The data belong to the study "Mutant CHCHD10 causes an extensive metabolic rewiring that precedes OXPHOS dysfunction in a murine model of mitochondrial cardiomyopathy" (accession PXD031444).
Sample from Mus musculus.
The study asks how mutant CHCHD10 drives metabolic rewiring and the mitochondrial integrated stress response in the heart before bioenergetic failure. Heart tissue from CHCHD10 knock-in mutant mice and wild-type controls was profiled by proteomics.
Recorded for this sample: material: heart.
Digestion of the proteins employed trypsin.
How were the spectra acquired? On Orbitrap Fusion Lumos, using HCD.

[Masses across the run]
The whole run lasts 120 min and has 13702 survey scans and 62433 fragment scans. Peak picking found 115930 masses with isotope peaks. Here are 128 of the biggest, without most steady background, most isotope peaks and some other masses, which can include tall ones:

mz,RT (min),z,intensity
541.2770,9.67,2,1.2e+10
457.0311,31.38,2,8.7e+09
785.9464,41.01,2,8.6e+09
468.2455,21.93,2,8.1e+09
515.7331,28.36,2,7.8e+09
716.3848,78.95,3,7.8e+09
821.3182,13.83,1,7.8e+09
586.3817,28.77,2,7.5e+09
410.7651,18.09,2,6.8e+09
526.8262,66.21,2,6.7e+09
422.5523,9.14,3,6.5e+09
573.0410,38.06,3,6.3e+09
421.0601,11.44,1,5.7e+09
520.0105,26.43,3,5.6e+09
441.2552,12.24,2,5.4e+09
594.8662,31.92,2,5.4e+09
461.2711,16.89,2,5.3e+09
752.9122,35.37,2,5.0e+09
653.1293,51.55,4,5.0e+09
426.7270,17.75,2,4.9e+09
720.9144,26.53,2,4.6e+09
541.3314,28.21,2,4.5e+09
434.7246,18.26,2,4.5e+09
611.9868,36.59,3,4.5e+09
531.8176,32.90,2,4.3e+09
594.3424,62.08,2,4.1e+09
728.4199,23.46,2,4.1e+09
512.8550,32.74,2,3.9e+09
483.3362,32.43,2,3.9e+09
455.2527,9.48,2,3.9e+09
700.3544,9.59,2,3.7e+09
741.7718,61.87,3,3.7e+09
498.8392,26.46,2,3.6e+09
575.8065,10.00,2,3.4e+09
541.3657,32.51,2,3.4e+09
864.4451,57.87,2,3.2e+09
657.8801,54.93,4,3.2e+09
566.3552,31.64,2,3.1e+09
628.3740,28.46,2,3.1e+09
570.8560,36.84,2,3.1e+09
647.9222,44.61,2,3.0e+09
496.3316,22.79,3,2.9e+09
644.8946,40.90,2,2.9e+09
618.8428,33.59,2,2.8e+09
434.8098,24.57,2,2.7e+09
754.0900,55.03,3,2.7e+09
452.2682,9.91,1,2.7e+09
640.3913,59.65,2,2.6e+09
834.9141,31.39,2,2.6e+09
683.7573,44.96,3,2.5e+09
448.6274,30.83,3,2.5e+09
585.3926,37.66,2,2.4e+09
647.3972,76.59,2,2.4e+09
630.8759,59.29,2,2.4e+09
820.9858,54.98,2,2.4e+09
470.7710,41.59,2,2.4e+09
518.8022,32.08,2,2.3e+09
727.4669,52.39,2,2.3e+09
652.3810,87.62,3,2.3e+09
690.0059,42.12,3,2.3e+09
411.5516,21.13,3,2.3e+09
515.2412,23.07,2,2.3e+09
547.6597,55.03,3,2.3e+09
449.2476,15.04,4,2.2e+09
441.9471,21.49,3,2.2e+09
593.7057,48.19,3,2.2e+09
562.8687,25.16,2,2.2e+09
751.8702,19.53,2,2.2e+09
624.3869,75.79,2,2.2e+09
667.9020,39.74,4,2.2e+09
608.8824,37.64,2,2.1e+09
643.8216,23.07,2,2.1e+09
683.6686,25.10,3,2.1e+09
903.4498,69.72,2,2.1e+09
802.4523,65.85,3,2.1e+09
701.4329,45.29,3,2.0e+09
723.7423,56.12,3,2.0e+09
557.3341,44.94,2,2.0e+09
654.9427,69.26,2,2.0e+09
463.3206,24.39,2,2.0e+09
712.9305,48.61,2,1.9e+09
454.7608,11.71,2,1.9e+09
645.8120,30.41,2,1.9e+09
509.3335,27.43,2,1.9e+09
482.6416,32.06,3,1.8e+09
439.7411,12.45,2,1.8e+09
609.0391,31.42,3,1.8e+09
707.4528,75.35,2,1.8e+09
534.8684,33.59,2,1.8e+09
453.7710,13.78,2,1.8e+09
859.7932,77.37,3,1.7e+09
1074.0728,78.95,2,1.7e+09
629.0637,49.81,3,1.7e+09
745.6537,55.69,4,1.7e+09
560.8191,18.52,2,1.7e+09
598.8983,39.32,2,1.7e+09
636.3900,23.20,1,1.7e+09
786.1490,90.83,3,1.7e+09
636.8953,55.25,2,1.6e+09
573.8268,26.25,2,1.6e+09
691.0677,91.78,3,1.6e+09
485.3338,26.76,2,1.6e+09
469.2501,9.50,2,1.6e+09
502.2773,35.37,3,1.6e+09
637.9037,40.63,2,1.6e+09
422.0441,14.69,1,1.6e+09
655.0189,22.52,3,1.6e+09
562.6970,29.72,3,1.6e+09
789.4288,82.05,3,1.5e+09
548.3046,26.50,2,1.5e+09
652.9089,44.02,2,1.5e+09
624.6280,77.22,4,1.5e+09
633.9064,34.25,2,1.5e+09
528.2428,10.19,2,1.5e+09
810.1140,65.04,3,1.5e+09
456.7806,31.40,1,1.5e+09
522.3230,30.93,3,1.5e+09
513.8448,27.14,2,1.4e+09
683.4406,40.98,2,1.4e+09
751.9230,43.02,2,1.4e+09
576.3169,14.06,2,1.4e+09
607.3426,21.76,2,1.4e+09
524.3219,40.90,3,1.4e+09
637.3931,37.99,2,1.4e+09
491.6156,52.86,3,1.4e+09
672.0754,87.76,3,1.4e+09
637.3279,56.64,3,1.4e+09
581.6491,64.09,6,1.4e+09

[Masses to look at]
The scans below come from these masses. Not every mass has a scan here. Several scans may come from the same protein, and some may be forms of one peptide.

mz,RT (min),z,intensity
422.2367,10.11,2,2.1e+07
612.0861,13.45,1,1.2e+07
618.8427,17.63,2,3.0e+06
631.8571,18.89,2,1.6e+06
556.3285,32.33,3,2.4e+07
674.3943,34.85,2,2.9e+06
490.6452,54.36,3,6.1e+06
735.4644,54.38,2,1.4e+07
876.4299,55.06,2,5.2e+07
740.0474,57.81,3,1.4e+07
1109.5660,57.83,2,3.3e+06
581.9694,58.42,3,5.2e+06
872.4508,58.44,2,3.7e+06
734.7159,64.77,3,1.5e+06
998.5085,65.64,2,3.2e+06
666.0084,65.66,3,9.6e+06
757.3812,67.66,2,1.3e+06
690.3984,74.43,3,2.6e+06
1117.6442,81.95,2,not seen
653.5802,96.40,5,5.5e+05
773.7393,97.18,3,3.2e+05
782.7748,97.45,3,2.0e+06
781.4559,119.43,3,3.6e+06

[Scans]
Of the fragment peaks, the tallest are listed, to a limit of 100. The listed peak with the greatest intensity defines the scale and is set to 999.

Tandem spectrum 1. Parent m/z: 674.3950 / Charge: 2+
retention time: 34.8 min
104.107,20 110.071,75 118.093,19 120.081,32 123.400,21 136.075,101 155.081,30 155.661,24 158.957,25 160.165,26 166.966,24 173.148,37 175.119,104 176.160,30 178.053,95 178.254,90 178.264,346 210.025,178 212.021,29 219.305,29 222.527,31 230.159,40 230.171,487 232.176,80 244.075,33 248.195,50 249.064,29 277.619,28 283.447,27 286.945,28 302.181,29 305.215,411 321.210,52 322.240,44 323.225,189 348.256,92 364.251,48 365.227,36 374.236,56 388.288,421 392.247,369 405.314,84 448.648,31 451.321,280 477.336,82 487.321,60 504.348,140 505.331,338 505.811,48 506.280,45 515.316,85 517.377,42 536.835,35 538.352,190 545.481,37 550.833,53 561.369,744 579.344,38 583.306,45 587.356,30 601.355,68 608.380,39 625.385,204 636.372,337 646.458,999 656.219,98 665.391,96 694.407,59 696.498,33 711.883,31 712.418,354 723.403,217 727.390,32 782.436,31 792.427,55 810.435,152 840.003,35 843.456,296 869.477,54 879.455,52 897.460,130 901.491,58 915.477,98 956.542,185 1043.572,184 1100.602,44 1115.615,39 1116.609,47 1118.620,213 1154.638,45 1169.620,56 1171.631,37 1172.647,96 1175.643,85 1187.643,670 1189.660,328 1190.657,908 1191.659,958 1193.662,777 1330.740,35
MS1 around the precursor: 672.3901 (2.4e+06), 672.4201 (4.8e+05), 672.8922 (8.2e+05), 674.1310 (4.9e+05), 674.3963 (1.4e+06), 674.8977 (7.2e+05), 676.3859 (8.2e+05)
Proposed peptide: (tmtpro)-SLMSSSK(tmtpro) [0.99]
Fragment matches:
- tag ion, 305.215
- b1, 392.247
- y4, 712.418
- b2, 505.331
- b3, 636.372
- y5, 843.456
- y1, 451.321
- b4, 723.403
- y3, 625.385
- y2, 538.352
- y6, 956.542
- b5, 810.435
- b6, 897.460
- parent-H2O 2+, 665.391
- a2, 477.336
- b2-H2O, 487.321
- y4-H2O, 694.407
- b5-H2O, 792.427
- a6, 869.477
- b6-H2O, 879.455
- a1, 364.251
- a3, 608.380
- a5, 782.436

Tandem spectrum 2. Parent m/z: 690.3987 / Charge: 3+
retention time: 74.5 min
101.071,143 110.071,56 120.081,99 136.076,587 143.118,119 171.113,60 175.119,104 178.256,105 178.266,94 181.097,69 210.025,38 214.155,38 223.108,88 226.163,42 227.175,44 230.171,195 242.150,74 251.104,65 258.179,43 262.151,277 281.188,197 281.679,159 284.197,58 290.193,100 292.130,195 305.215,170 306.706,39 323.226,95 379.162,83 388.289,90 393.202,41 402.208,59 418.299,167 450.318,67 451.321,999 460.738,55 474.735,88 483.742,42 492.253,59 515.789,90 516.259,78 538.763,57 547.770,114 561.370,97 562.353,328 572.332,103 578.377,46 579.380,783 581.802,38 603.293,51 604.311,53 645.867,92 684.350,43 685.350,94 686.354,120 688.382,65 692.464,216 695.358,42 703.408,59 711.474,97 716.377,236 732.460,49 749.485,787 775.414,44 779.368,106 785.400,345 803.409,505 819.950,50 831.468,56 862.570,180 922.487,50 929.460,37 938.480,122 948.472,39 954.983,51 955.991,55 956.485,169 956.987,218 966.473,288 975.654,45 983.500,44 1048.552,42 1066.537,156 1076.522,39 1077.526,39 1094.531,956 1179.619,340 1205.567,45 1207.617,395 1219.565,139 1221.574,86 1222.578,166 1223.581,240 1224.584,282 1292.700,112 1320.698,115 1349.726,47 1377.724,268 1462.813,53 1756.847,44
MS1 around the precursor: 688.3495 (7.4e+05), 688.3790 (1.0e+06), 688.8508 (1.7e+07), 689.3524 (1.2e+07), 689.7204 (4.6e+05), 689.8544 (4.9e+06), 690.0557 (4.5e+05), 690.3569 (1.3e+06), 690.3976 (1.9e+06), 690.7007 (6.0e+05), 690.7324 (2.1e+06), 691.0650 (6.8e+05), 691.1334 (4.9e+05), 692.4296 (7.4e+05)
Proposed peptide: MRVESLSYQLLGLQK(tmtpro) [0.99]
Fragment matches:
- y1, 451.321
- b9, 1094.531
- y4, 749.485
- y2, 579.380
- imm. Y, 136.076
- b7, 803.409
- b10, 1207.617
- b7-H2O, 785.400
- a10, 1179.619
- y2-NH3, 562.353
- b8, 966.473
- b12, 1377.724
- b6, 716.377
- y3, 692.464
- int YQ, 292.130
- y5, 862.570
- tag ion, 305.215
- y2-NH3 2+, 281.679
- a9, 1066.537
- imm. Q, 101.071
- a8, 938.480
- int LG-CO, 143.118
- b11, 1320.698
- b9 2+, 547.770
- a11, 1292.700
- y2 2+, 290.193
- y2-H2O, 561.370
- b8-H2O 2+, 474.735
- int SY-CO, 223.108
- int SYQ, 379.162
- b4, 516.259
- int QL, 242.150
- int SY, 251.104
- a6, 688.382
- int LG, 171.113
- b7 2+, 402.208
- int LLG, 284.197
- b9-H2O 2+, 538.763
- b10 2+, 604.311
- b5, 603.293
- y4-NH3, 732.460
- a12, 1349.726
- y6, 975.654
- a7, 775.414
- int LL, 227.175
- y1 2+, 226.163
- b8 2+, 483.742
- b7-H2O 2+, 393.202
- b9-H2O, 1076.522
- b9-H2O iso1, 1077.526
- int QL-CO, 214.155

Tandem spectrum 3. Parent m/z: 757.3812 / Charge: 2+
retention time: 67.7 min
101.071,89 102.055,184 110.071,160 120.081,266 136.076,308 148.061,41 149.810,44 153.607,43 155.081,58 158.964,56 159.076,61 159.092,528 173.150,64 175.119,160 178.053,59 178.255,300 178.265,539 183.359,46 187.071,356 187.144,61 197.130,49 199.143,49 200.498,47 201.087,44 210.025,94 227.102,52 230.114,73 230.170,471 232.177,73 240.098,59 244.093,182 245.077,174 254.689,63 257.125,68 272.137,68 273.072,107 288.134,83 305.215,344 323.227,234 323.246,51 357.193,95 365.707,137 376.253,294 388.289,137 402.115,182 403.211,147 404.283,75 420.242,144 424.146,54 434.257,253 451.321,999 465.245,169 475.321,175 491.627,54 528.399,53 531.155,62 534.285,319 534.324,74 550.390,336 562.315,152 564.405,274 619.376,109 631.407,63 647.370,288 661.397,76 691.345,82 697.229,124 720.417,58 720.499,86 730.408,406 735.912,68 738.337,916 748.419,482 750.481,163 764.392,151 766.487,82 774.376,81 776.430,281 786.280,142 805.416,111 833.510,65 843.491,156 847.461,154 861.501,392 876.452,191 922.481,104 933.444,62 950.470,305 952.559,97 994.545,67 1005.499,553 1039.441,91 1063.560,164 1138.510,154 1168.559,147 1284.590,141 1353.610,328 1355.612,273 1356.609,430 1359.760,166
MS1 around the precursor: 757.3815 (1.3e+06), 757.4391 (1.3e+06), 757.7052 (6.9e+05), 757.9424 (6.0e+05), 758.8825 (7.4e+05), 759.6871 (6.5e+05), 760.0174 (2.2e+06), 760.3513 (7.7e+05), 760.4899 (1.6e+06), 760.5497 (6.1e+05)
Proposed peptide: (tmtpro)-AVWDAFC(cam)ANR [0.99]
Fragment matches:
- y6, 738.337
- imm. W, 159.092
- tag ion, 305.215
- b1, 376.253
- b4, 776.430
- imm. F, 120.081
- b2, 475.321
- y1, 175.119
- b5, 847.461
- y9, 1138.510
- y8, 1039.441
- b3, 661.397
- y2-NH3, 272.137
- b6, 994.545

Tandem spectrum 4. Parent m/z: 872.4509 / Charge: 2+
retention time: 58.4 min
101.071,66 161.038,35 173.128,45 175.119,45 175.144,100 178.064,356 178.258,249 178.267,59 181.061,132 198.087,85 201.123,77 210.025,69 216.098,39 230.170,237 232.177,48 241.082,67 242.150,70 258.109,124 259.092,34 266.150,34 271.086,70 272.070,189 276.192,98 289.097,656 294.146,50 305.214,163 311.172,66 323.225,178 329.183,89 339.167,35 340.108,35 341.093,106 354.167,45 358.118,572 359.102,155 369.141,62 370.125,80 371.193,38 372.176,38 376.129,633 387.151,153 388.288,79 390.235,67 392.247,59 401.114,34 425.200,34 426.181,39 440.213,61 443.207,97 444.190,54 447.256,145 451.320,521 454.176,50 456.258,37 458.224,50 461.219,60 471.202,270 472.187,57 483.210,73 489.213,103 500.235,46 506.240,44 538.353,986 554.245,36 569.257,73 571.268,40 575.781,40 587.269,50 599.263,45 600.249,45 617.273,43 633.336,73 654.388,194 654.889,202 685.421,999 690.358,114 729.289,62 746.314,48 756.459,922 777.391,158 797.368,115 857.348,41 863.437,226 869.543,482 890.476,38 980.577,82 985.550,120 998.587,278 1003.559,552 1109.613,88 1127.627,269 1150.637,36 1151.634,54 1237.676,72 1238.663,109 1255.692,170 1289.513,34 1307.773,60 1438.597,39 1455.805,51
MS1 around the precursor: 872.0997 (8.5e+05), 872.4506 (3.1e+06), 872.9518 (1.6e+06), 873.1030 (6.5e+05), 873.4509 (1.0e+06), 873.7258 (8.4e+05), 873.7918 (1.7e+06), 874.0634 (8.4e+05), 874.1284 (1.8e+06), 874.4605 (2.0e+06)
Proposed peptide: C(cam)QSLQEELAFSK(tmtpro) [0.99]
Fragment matches:
- y3, 685.421
- y2, 538.353
- y4, 756.459
- b2, 289.097
- b3, 376.129
- b3-H2O, 358.118
- y1, 451.320
- y5, 869.543
- y6, 998.587
- b4-H2O, 471.202
- y7, 1127.627
- parent-H2O 2+, 863.437
- b2-NH3, 272.070
- y8, 1255.692
- tag ion, 305.214
- b3-NH3, 359.102
- int QEE, 387.151
- int QE, 258.109
- y8-NH3, 1238.663
- b4, 489.213
- int QSL, 329.183
- y7-H2O, 1109.613
- int QS-H2O, 198.087
- y6-H2O, 980.577
- int SL, 201.123
- y8-H2O, 1237.676
- int LQ, 242.150
- b2-H2O, 271.086
- int EE-H2O, 241.082
- imm. Q, 101.071
- int QSL-H2O, 311.172
- int QEE-H2O, 369.141
- b6-NH3, 729.289
- a4, 461.219
- b4-NH3, 472.187
- y10, 1455.805
- int SLQE, 458.224
- b6, 746.314
- int LQEE, 500.235
- int SL-CO, 173.128
- b5-NH3, 600.249
- int EEL-H2O, 354.167
- b5-H2O, 599.263
- b5, 617.273
- b7-H2O, 857.348
- int QS, 216.098
- int EEL, 372.176
- int LQE, 371.193
- int EE, 259.092

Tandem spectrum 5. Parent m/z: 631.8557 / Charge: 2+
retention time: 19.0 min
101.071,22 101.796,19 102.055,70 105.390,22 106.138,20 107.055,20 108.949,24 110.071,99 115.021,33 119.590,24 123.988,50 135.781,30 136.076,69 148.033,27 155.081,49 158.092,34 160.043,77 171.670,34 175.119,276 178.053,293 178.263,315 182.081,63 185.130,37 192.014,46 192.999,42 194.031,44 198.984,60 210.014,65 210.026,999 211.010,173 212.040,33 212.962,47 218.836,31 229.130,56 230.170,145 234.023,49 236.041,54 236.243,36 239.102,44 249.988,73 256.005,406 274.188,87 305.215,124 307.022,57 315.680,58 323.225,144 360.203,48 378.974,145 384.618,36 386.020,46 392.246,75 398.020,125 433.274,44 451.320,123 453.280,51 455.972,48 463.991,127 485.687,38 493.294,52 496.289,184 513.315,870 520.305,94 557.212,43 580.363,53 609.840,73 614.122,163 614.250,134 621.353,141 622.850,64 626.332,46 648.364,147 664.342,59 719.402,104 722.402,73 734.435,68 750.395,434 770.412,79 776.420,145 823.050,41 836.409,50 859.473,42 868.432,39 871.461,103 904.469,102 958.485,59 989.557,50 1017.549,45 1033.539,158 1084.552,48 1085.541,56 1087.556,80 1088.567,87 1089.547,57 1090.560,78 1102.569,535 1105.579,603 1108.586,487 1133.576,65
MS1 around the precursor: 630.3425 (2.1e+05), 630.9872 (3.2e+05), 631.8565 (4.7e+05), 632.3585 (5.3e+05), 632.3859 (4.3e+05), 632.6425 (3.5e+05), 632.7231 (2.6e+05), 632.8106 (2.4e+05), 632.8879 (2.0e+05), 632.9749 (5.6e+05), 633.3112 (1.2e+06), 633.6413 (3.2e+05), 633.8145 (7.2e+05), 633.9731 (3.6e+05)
Proposed peptide: (tmtpro)-STGAEPGLAR [0.99]
Fragment matches:
- y5, 513.315
- b5, 750.395
- y1, 175.119
- y5-NH3, 496.289
- b4, 621.353
- tag ion, 305.215
- y9, 871.461
- b7, 904.469
- y8, 770.412
- b1, 392.246
- a5, 722.402
- imm. E, 102.055
- parent-H2O 2+, 622.850
- y2-NH3, 229.130
- b2, 493.294
- a8, 989.557
- b8, 1017.549
- y1-NH3, 158.092

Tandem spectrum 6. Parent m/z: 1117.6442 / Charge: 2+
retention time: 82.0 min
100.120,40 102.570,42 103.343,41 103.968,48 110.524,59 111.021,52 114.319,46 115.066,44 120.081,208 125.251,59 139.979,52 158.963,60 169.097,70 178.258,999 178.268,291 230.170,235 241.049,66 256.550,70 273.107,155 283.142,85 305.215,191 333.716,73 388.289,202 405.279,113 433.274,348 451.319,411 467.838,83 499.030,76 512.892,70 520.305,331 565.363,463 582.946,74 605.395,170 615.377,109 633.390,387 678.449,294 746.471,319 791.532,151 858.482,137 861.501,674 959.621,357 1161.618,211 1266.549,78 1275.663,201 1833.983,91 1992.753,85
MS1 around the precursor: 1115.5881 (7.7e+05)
Proposed peptide: (tmtpro)-QSLIDWNNPAIINK(tmtpro) [0.99]
Fragment matches:
- b5, 861.501
- y2, 565.363
- y1, 451.319
- b3, 633.390
- y6, 959.621
- b1, 433.274
- b2, 520.305
- b4, 746.471
- y3, 678.449
- b7, 1161.618
- b8, 1275.663
- tag ion, 305.215
- a3, 605.395
- y4, 791.532
- a1, 405.279
- b3-H2O, 615.377
- int NPA, 283.142
- int PA, 169.097

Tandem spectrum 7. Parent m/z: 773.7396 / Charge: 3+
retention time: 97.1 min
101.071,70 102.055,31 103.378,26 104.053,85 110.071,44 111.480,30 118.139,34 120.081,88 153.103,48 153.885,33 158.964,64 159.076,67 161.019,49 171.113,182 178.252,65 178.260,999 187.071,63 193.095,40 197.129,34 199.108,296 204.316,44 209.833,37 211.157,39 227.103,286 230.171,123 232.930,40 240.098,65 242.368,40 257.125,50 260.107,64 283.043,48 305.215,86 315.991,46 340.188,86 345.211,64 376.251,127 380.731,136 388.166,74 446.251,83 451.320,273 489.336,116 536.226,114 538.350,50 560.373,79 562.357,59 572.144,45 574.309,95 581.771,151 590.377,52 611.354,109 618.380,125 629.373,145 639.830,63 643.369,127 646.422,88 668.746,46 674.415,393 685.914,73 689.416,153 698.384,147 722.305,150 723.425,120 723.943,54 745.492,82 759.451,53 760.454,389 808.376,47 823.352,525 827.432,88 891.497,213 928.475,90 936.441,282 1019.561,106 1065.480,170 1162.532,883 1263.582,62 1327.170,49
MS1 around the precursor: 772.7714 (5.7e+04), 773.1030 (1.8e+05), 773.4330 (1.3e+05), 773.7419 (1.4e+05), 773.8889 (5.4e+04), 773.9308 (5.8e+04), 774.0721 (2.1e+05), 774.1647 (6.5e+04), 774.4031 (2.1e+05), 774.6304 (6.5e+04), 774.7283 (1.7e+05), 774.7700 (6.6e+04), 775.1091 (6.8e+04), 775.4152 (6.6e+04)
Proposed peptide: (tmtpro)-EIAAAMQQMLTESC(cam)K(tmtpro) [0.99]
Fragment matches:
- b5, 760.454
- y1, 451.320
- b6, 891.497
- b4, 689.416
- y3, 698.384
- b3, 618.380
- y2, 611.354
- b7, 1019.561
- y5, 928.475
- y4, 827.432
- tag ion, 305.215
- imm. M, 104.053
- imm. Q, 101.071
- imm. E, 102.055

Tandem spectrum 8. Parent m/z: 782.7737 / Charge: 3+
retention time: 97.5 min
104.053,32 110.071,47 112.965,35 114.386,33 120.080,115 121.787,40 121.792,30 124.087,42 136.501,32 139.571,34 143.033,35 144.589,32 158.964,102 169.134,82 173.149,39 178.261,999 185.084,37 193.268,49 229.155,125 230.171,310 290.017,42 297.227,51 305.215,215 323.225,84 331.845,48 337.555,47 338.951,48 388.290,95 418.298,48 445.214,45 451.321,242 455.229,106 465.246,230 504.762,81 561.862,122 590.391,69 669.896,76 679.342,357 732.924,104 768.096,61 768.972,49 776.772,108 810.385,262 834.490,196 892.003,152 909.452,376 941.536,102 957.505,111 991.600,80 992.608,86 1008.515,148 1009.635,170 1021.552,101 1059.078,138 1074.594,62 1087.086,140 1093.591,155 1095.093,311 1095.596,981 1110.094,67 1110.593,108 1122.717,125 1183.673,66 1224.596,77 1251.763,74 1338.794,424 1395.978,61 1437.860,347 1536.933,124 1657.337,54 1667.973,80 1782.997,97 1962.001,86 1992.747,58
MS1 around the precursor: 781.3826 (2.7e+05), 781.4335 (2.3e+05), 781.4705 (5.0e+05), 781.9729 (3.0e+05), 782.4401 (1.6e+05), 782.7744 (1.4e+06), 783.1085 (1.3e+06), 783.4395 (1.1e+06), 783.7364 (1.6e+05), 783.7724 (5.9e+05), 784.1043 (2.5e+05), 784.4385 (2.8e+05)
Proposed peptide: (tmtpro)-C(cam)VDMVVSELTSTIRK(tmtpro) [0.99]
Fragment matches:
- y9, 1338.794
- b5, 909.452
- b3, 679.342
- y10, 1437.860
- b4, 810.385
- y1, 451.321
- b1, 465.246
- tag ion, 305.215
- y12 2+, 834.490
- y6, 1009.635
- y13 2+, 892.003
- b6, 1008.515
- y7, 1122.717
- y11, 1536.933
- y7 2+, 561.862
- parent-H2O 3+, 776.772
- y14 2+, 941.536
- y13, 1782.997
- y6-NH3, 992.608
- y12, 1667.973
- b8, 1224.596
- y9 2+, 669.896
- y8, 1251.763
- y2-NH3, 590.391
- y11 2+, 768.972
- int VDMV, 445.214
- imm. M, 104.053

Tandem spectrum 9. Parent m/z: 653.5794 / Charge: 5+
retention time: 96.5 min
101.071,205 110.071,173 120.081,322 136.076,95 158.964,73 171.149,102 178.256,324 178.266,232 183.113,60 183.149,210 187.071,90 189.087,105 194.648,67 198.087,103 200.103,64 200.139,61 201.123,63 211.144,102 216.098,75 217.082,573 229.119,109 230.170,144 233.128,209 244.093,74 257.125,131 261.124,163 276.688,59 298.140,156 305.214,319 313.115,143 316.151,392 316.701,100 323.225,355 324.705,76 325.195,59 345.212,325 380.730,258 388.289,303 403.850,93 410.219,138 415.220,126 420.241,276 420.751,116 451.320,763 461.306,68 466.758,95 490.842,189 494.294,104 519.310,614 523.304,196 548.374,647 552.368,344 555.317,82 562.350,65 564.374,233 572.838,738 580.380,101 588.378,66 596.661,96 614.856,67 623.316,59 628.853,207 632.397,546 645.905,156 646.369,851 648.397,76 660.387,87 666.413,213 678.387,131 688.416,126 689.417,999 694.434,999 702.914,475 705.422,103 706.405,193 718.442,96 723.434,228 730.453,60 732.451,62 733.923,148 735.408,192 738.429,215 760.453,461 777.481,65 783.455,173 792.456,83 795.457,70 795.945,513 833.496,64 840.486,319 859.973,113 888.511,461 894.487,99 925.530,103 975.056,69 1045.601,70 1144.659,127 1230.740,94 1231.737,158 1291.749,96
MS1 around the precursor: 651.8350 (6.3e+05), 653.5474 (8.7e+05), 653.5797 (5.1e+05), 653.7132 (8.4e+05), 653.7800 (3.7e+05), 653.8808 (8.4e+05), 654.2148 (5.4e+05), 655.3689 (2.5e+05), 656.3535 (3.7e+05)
Proposed peptide: (tmtpro)-ERNDLIVFLADQSAPYFK(tmtpro)PK(tmtpro) [0.99]
Fragment matches:
- y6 2+, 694.434
- b8 2+, 646.369
- y1, 451.320
- b7 2+, 572.838
- y2, 548.374
- b11 2+, 795.945
- b9 2+, 702.914
- imm. F, 120.081
- tag ion, 305.214
- y4 2+, 564.374
- b10 2+, 738.429
- imm. Q, 101.071
- b6 2+, 523.304
- y3 2+, 490.842
- y5 2+, 645.905
- b4 2+, 410.219
- b7, 1144.659
- b12 2+, 859.973
- b13-H2O 2+, 894.487
- b8, 1291.749
- imm. Y, 136.076
- b5 2+, 466.758
- b6, 1045.601

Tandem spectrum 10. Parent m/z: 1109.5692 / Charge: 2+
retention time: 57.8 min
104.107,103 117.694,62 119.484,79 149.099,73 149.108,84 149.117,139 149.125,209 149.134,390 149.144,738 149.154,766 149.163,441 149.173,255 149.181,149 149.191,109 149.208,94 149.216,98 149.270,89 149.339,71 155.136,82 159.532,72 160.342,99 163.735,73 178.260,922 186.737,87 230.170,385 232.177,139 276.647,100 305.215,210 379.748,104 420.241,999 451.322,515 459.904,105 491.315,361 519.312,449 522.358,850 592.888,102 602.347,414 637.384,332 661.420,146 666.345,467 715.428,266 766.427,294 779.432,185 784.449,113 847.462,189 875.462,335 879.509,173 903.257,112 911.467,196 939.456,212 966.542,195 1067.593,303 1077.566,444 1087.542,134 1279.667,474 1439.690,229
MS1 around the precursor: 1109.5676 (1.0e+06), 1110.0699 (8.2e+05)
Proposed peptide: (tmtpro)-DVM(ox)IC(cam)PDTSLEDAK(tmtpro) [0.99]
Fragment matches:
- b1, 420.241
- y2, 522.358
- y1, 451.322
- y9, 1279.667
- b3, 666.345
- b2, 519.312
- parent-CH4SO 2+, 1077.566
- b3-CH4SO, 602.347
- a2, 491.315
- b5-CH4SO, 875.462
- y3, 637.384
- y7, 1067.593
- y4, 766.427
- b4-CH4SO, 715.428
- y10, 1439.690
- b5, 939.456
- tag ion, 305.215
- a5, 911.467
- y6, 966.542
- b4, 779.432
- y5, 879.509
- b7-CH4SO, 1087.542

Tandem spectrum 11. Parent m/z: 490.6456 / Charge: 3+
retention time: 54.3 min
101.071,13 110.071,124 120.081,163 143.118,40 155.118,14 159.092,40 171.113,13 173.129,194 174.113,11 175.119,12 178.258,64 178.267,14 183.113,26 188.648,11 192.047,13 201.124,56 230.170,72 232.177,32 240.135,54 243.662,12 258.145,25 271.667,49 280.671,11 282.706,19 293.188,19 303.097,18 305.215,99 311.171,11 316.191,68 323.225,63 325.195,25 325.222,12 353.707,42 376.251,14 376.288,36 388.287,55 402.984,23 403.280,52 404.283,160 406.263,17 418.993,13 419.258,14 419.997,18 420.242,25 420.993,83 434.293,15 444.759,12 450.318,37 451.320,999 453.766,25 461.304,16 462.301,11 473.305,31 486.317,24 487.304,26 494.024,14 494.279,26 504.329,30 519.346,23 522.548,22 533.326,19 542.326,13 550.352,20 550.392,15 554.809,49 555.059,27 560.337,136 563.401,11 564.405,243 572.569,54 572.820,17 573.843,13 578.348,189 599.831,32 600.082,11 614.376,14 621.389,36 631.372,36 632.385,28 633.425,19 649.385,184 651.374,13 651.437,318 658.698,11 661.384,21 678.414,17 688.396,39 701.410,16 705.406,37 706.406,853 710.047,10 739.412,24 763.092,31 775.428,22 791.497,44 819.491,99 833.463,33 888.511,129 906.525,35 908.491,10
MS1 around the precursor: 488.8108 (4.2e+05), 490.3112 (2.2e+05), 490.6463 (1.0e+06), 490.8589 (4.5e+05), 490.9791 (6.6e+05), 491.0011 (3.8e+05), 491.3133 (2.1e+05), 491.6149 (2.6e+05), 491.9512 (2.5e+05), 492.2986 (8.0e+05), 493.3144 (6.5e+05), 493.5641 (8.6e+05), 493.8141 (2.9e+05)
Proposed peptide: (tmtpro)-VSSAGLSLK(tmtpro) [0.99]
Fragment matches:
- y1, 451.320
- b5, 706.406
- y3, 651.437
- y2, 564.405
- int LS-CO, 173.129
- b3, 578.348
- b4, 649.385
- b1, 404.283
- b3-H2O, 560.337
- b7-H2O, 888.511
- tag ion, 305.215
- b6, 819.491
- int LS, 201.124
- int GLS-H2O, 240.135
- a6, 791.497
- int GL-CO, 143.118
- b5-H2O, 688.396
- b4-H2O, 631.372
- a4, 621.389
- a1, 376.288
- b7, 906.525
- b2-H2O, 473.305
- int LS-H2O, 183.113
- int GLS, 258.145
- a3, 550.352
- y2 2+, 282.706
- y3-H2O, 633.425
- a5, 678.414
- y1-NH3, 434.293
- int GL, 171.113

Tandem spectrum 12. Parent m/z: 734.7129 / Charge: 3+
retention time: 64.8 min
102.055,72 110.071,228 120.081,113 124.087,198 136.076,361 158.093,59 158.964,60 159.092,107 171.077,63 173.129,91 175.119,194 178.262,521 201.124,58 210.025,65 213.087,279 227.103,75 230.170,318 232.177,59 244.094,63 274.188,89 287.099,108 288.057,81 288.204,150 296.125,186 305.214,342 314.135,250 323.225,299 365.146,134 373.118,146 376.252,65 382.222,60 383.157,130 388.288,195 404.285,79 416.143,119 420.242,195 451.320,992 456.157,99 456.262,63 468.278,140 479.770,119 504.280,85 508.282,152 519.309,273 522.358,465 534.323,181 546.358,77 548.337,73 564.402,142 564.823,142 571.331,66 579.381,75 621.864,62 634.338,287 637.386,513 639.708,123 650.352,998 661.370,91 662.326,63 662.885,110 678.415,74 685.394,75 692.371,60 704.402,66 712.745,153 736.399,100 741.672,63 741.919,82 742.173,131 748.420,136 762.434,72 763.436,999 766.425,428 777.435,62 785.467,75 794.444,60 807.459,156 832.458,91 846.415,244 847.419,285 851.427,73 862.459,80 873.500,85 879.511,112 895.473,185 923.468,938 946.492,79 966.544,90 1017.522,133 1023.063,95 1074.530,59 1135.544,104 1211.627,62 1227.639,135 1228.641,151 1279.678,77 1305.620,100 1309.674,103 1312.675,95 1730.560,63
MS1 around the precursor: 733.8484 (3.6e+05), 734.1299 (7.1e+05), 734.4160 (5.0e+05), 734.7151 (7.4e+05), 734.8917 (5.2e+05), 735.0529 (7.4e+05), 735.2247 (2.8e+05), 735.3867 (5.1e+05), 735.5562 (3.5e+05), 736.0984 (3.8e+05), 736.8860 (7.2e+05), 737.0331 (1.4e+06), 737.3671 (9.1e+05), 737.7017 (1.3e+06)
Relative to scan 10, this peptide measures about 16.01 Da lighter. Recurring here: that scan's b2, y1, y2, y3, y4, y5, y6 and y9. Moved by the same mass: scan 10's b3 to 650.352, b4 to 763.436, b5 to 923.468.
Proposed peptide: (tmtpro)-DVMIC(cam)PDTSLEDAK(tmtpro) [0.99]
Fragment matches:
- b4, 763.436
- b3, 650.352
- y1, 451.320
- b5, 923.468
- y3, 637.386
- y2, 522.358
- y4, 766.425
- tag ion, 305.214
- b2, 519.309
- int PDT, 314.135
- b1, 420.242
- int PDT-H2O, 296.125
- a5, 895.473
- int C(cam)PD, 373.118
- y4-H2O, 748.420
- y5, 879.511
- b7, 1135.544
- b9-H2O, 1305.620
- y6, 966.544
- y9, 1279.678
- imm. E, 102.055

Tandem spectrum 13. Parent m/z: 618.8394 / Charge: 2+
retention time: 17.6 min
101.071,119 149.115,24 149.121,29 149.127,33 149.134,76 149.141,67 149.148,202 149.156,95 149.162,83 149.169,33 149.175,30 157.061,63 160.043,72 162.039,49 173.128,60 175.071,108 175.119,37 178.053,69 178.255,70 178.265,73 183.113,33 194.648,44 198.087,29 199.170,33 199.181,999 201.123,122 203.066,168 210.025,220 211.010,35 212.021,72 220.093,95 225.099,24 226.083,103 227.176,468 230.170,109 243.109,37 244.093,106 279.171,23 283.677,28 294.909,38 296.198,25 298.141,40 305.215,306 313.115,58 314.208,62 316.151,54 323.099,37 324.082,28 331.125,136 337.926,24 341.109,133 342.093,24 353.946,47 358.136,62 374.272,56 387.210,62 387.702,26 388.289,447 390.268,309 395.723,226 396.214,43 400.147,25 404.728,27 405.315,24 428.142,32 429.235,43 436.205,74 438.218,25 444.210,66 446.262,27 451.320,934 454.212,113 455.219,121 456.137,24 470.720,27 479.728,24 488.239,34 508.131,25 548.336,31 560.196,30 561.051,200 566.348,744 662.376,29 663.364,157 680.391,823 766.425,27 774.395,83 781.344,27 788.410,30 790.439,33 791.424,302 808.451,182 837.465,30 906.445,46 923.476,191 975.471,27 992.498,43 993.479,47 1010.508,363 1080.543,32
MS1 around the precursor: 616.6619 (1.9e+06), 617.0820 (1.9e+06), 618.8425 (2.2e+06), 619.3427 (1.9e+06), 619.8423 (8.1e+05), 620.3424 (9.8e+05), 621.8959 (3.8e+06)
Proposed peptide: LLSDQNDK(tmtpro) [0.90]
Fragment matches:
- a2, 199.181
- y1, 451.320
- y3, 680.391
- y2, 566.348
- b2, 227.176
- y6, 1010.508
- tag ion, 305.215
- y4-NH3, 791.424
- y4-H2O 2+, 395.723
- y5, 923.476
- y4, 808.451
- int SD, 203.066
- y3-NH3, 663.364
- int SDQ, 331.125
- int LS, 201.123
- imm. Q, 101.071
- int SD-CO, 175.071
- int DQ, 244.093
- int LSDQ, 444.210
- b3, 314.208
- int DQN, 358.136
- int LS-CO, 173.128
- int SDQ-H2O, 313.115
- int LSD, 316.151
- y6-NH3, 993.479
- y5-NH3, 906.445
- y4-NH3 2+, 396.214
- b4, 429.235
- y6-H2O, 992.498
- int LSD-H2O, 298.141
- int QN, 243.109
- int LS-H2O, 183.113
- y4-H2O, 790.439
- y2-H2O, 548.336
- y3-H2O, 662.376
- y4 2+, 404.728
- b3-H2O, 296.198

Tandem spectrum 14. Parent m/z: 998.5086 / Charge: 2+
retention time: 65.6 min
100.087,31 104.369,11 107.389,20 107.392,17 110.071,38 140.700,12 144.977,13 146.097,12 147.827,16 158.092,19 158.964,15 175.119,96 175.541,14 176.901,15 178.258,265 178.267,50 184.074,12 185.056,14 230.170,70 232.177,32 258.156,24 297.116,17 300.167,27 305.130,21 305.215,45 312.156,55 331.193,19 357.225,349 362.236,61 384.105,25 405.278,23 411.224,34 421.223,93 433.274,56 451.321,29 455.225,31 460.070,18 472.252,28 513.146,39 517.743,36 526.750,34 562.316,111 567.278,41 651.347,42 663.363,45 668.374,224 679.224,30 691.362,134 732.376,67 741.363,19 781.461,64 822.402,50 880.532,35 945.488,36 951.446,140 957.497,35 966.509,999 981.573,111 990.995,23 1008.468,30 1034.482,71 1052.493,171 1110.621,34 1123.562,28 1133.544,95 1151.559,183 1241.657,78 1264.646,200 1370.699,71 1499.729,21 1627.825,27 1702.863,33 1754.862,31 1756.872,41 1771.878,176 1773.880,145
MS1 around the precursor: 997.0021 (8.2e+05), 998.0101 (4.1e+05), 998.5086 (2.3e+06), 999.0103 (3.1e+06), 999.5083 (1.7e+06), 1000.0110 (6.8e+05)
Proposed peptide: (tmtpro)-GAEEMETVIPVDVM(ox)R [0.99]
Fragment matches:
- parent-CH4SO 2+, 966.509
- y3-CH4SO, 357.225
- y6-CH4SO, 668.374
- b9, 1264.646
- b8, 1151.559
- b7, 1052.493
- b6, 951.446
- b4, 691.362
- y9-CH4SO, 981.573
- b3, 562.316
- y1, 175.119
- b8-H2O, 1133.544
- y3, 421.223
- y11-CH4SO, 1241.657
- b7-H2O, 1034.482
- y12-CH4SO, 1370.699
- y6, 732.376
- y7-CH4SO, 781.461
- b1, 362.236
- b2, 433.274
- int PVD, 312.156
- b5, 822.402
- a4, 663.363
- tag ion, 305.215
- y8-CH4SO, 880.532
- int PVDV, 411.224
- y10-CH4SO, 1110.621
- y4-CH4SO, 472.252
- a8, 1123.562
- y2-CH4SO, 258.156
- a2, 405.278
- y2-NH3, 305.130
- y1-NH3, 158.092

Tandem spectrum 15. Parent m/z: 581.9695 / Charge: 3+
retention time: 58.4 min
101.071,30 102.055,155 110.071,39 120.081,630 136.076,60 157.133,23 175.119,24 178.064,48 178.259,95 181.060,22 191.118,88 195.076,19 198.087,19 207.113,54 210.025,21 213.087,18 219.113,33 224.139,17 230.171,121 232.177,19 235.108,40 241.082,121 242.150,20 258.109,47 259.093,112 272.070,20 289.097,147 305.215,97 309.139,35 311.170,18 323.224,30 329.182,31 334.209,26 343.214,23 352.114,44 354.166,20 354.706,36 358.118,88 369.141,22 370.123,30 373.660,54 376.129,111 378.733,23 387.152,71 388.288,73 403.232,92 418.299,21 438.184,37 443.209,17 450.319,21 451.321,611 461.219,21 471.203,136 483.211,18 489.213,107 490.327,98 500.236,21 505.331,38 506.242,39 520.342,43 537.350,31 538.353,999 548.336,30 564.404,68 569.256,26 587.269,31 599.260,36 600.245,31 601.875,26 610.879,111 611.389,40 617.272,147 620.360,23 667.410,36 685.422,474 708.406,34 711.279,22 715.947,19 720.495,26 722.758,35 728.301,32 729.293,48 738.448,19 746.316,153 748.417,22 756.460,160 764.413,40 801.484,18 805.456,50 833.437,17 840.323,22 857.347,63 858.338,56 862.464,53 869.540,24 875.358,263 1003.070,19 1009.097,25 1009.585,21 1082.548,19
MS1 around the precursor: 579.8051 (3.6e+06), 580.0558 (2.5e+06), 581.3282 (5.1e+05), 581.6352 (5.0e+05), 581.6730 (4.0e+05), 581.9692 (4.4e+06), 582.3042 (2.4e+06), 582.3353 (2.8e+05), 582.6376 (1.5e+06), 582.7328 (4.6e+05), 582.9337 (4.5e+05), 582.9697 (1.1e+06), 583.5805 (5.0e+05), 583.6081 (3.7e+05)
The same neutral mass as scan 4, at another charge and at about the same time. Recurring here: scan 4's b4, b5, b6, y1, y2, y3, y4 and y5.
Proposed peptide: C(cam)QSLQEELAFSK(tmtpro) [0.99]
Fragment matches:
- y2, 538.353
- imm. F, 120.081
- y1, 451.321
- y3, 685.422
- b7, 875.358
- y4, 756.460
- imm. E, 102.055
- b6, 746.316
- b5, 617.272
- b2, 289.097
- b4-H2O, 471.203
- int EE-H2O, 241.082
- int EE, 259.093
- b3, 376.129
- b4, 489.213
- tag ion, 305.215
- b3-H2O, 358.118
- int AF-CO, 191.118
- int QEE, 387.152
- b7-H2O, 857.347
- b7-NH3, 858.338
- int FS-CO, 207.113
- b6-NH3, 729.293
- int QE, 258.109
- y2-H2O, 520.342
- int FS, 235.108
- y3-H2O, 667.410
- b5-H2O, 599.260
- int AF, 219.113
- b6-H2O, 728.301
- b5-NH3, 600.245
- int QSL, 329.182
- imm. Q, 101.071
- y3-H2O 2+, 334.209
- y5, 869.540
- y3 2+, 343.214
- y4 2+, 378.733
- int QEE-H2O, 369.141
- a4, 461.219
- int LQEE, 500.236
- b2-NH3, 272.070
- int LQ, 242.150
- y4-H2O, 738.448
- int QSL-H2O, 311.170

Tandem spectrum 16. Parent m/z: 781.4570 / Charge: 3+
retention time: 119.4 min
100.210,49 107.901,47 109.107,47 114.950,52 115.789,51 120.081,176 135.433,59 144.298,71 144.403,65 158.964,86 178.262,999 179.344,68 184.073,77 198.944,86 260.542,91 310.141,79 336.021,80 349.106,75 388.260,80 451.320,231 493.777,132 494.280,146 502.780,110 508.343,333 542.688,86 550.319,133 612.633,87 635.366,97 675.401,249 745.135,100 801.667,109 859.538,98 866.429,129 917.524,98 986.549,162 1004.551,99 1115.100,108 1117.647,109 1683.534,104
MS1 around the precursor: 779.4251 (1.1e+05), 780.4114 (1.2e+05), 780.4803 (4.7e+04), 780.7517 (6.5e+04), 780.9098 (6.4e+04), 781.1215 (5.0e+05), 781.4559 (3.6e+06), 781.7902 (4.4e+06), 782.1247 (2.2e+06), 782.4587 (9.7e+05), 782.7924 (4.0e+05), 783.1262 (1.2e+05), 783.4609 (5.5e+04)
Proposed peptide: (tmtpro)-ELQLESLLGAFESLGK(tmtpro) [0.90]
Fragment matches:
- y2, 508.343
- b3, 675.401
- y1, 451.320
- imm. F, 120.081
- b6-H2O, 986.549
- b7, 1117.647
- b6, 1004.551
- b5, 917.524

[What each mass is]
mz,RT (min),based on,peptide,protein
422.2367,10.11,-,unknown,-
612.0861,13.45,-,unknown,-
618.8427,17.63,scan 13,LLSDQNDK(tmtpro),Lmnb2
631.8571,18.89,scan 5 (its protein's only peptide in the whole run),(tmtpro)-STGAEPGLAR,Otud7a (or a close relative) (rests on one peptide)
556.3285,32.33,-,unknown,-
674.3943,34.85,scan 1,(tmtpro)-SLMSSSK(tmtpro),Ecpas
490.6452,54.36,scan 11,(tmtpro)-VSSAGLSLK(tmtpro),Ina
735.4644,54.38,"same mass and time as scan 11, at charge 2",(tmtpro)-VSSAGLSLK(tmtpro),Ina
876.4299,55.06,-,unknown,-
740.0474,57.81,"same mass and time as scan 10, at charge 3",(tmtpro)-DVM(ox)IC(cam)PDTSLEDAK(tmtpro),Park7
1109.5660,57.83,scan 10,(tmtpro)-DVM(ox)IC(cam)PDTSLEDAK(tmtpro),Park7
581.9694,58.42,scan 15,C(cam)QSLQEELAFSK(tmtpro),Lmnb2
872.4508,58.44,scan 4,C(cam)QSLQEELAFSK(tmtpro),Lmnb2
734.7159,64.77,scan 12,(tmtpro)-DVMIC(cam)PDTSLEDAK(tmtpro),Park7
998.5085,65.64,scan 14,(tmtpro)-GAEEMETVIPVDVM(ox)R,Park7
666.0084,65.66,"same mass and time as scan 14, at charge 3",(tmtpro)-GAEEMETVIPVDVM(ox)R,Park7
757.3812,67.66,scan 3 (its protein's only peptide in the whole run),(tmtpro)-AVWDAFC(cam)ANR,Trappc11 (rests on one peptide)
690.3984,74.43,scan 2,MRVESLSYQLLGLQK(tmtpro),Lmnb2
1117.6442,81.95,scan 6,(tmtpro)-QSLIDWNNPAIINK(tmtpro),Ecpas
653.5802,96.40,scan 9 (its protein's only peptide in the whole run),(tmtpro)-ERNDLIVFLADQSAPYFK(tmtpro)PK(tmtpro),Itfg1 (rests on one peptide)
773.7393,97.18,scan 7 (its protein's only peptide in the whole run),(tmtpro)-EIAAAMQQMLTESC(cam)K(tmtpro),Lrsam1 (rests on one peptide)
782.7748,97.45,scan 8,(tmtpro)-C(cam)VDMVVSELTSTIRK(tmtpro),a variant or close relative of Dnm1
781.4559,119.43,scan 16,(tmtpro)-ELQLESLLGAFESLGK(tmtpro),Ecpas

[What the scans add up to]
- Scans 1, 6 and 16: 3 peptides of Proteasome adapter and scaffold protein ECM29 (Ecpas, Q6PDI5). These scans cover residues 283-296, 695-701 and 1681-1696 of its 1840 residues.
- Scans 2, 4, 13 and 15: 3 peptides of Lamin-B2 (Lmnb2, P21619). These scans cover residues 190-201, 269-276 and 290-304 of its 596 residues.
- Scans 10, 12 and 14: 2 peptides of Parkinson disease protein 7 homolog (Park7, Q99LX0). These scans cover residues 13-27 and 49-62 of its 189 residues.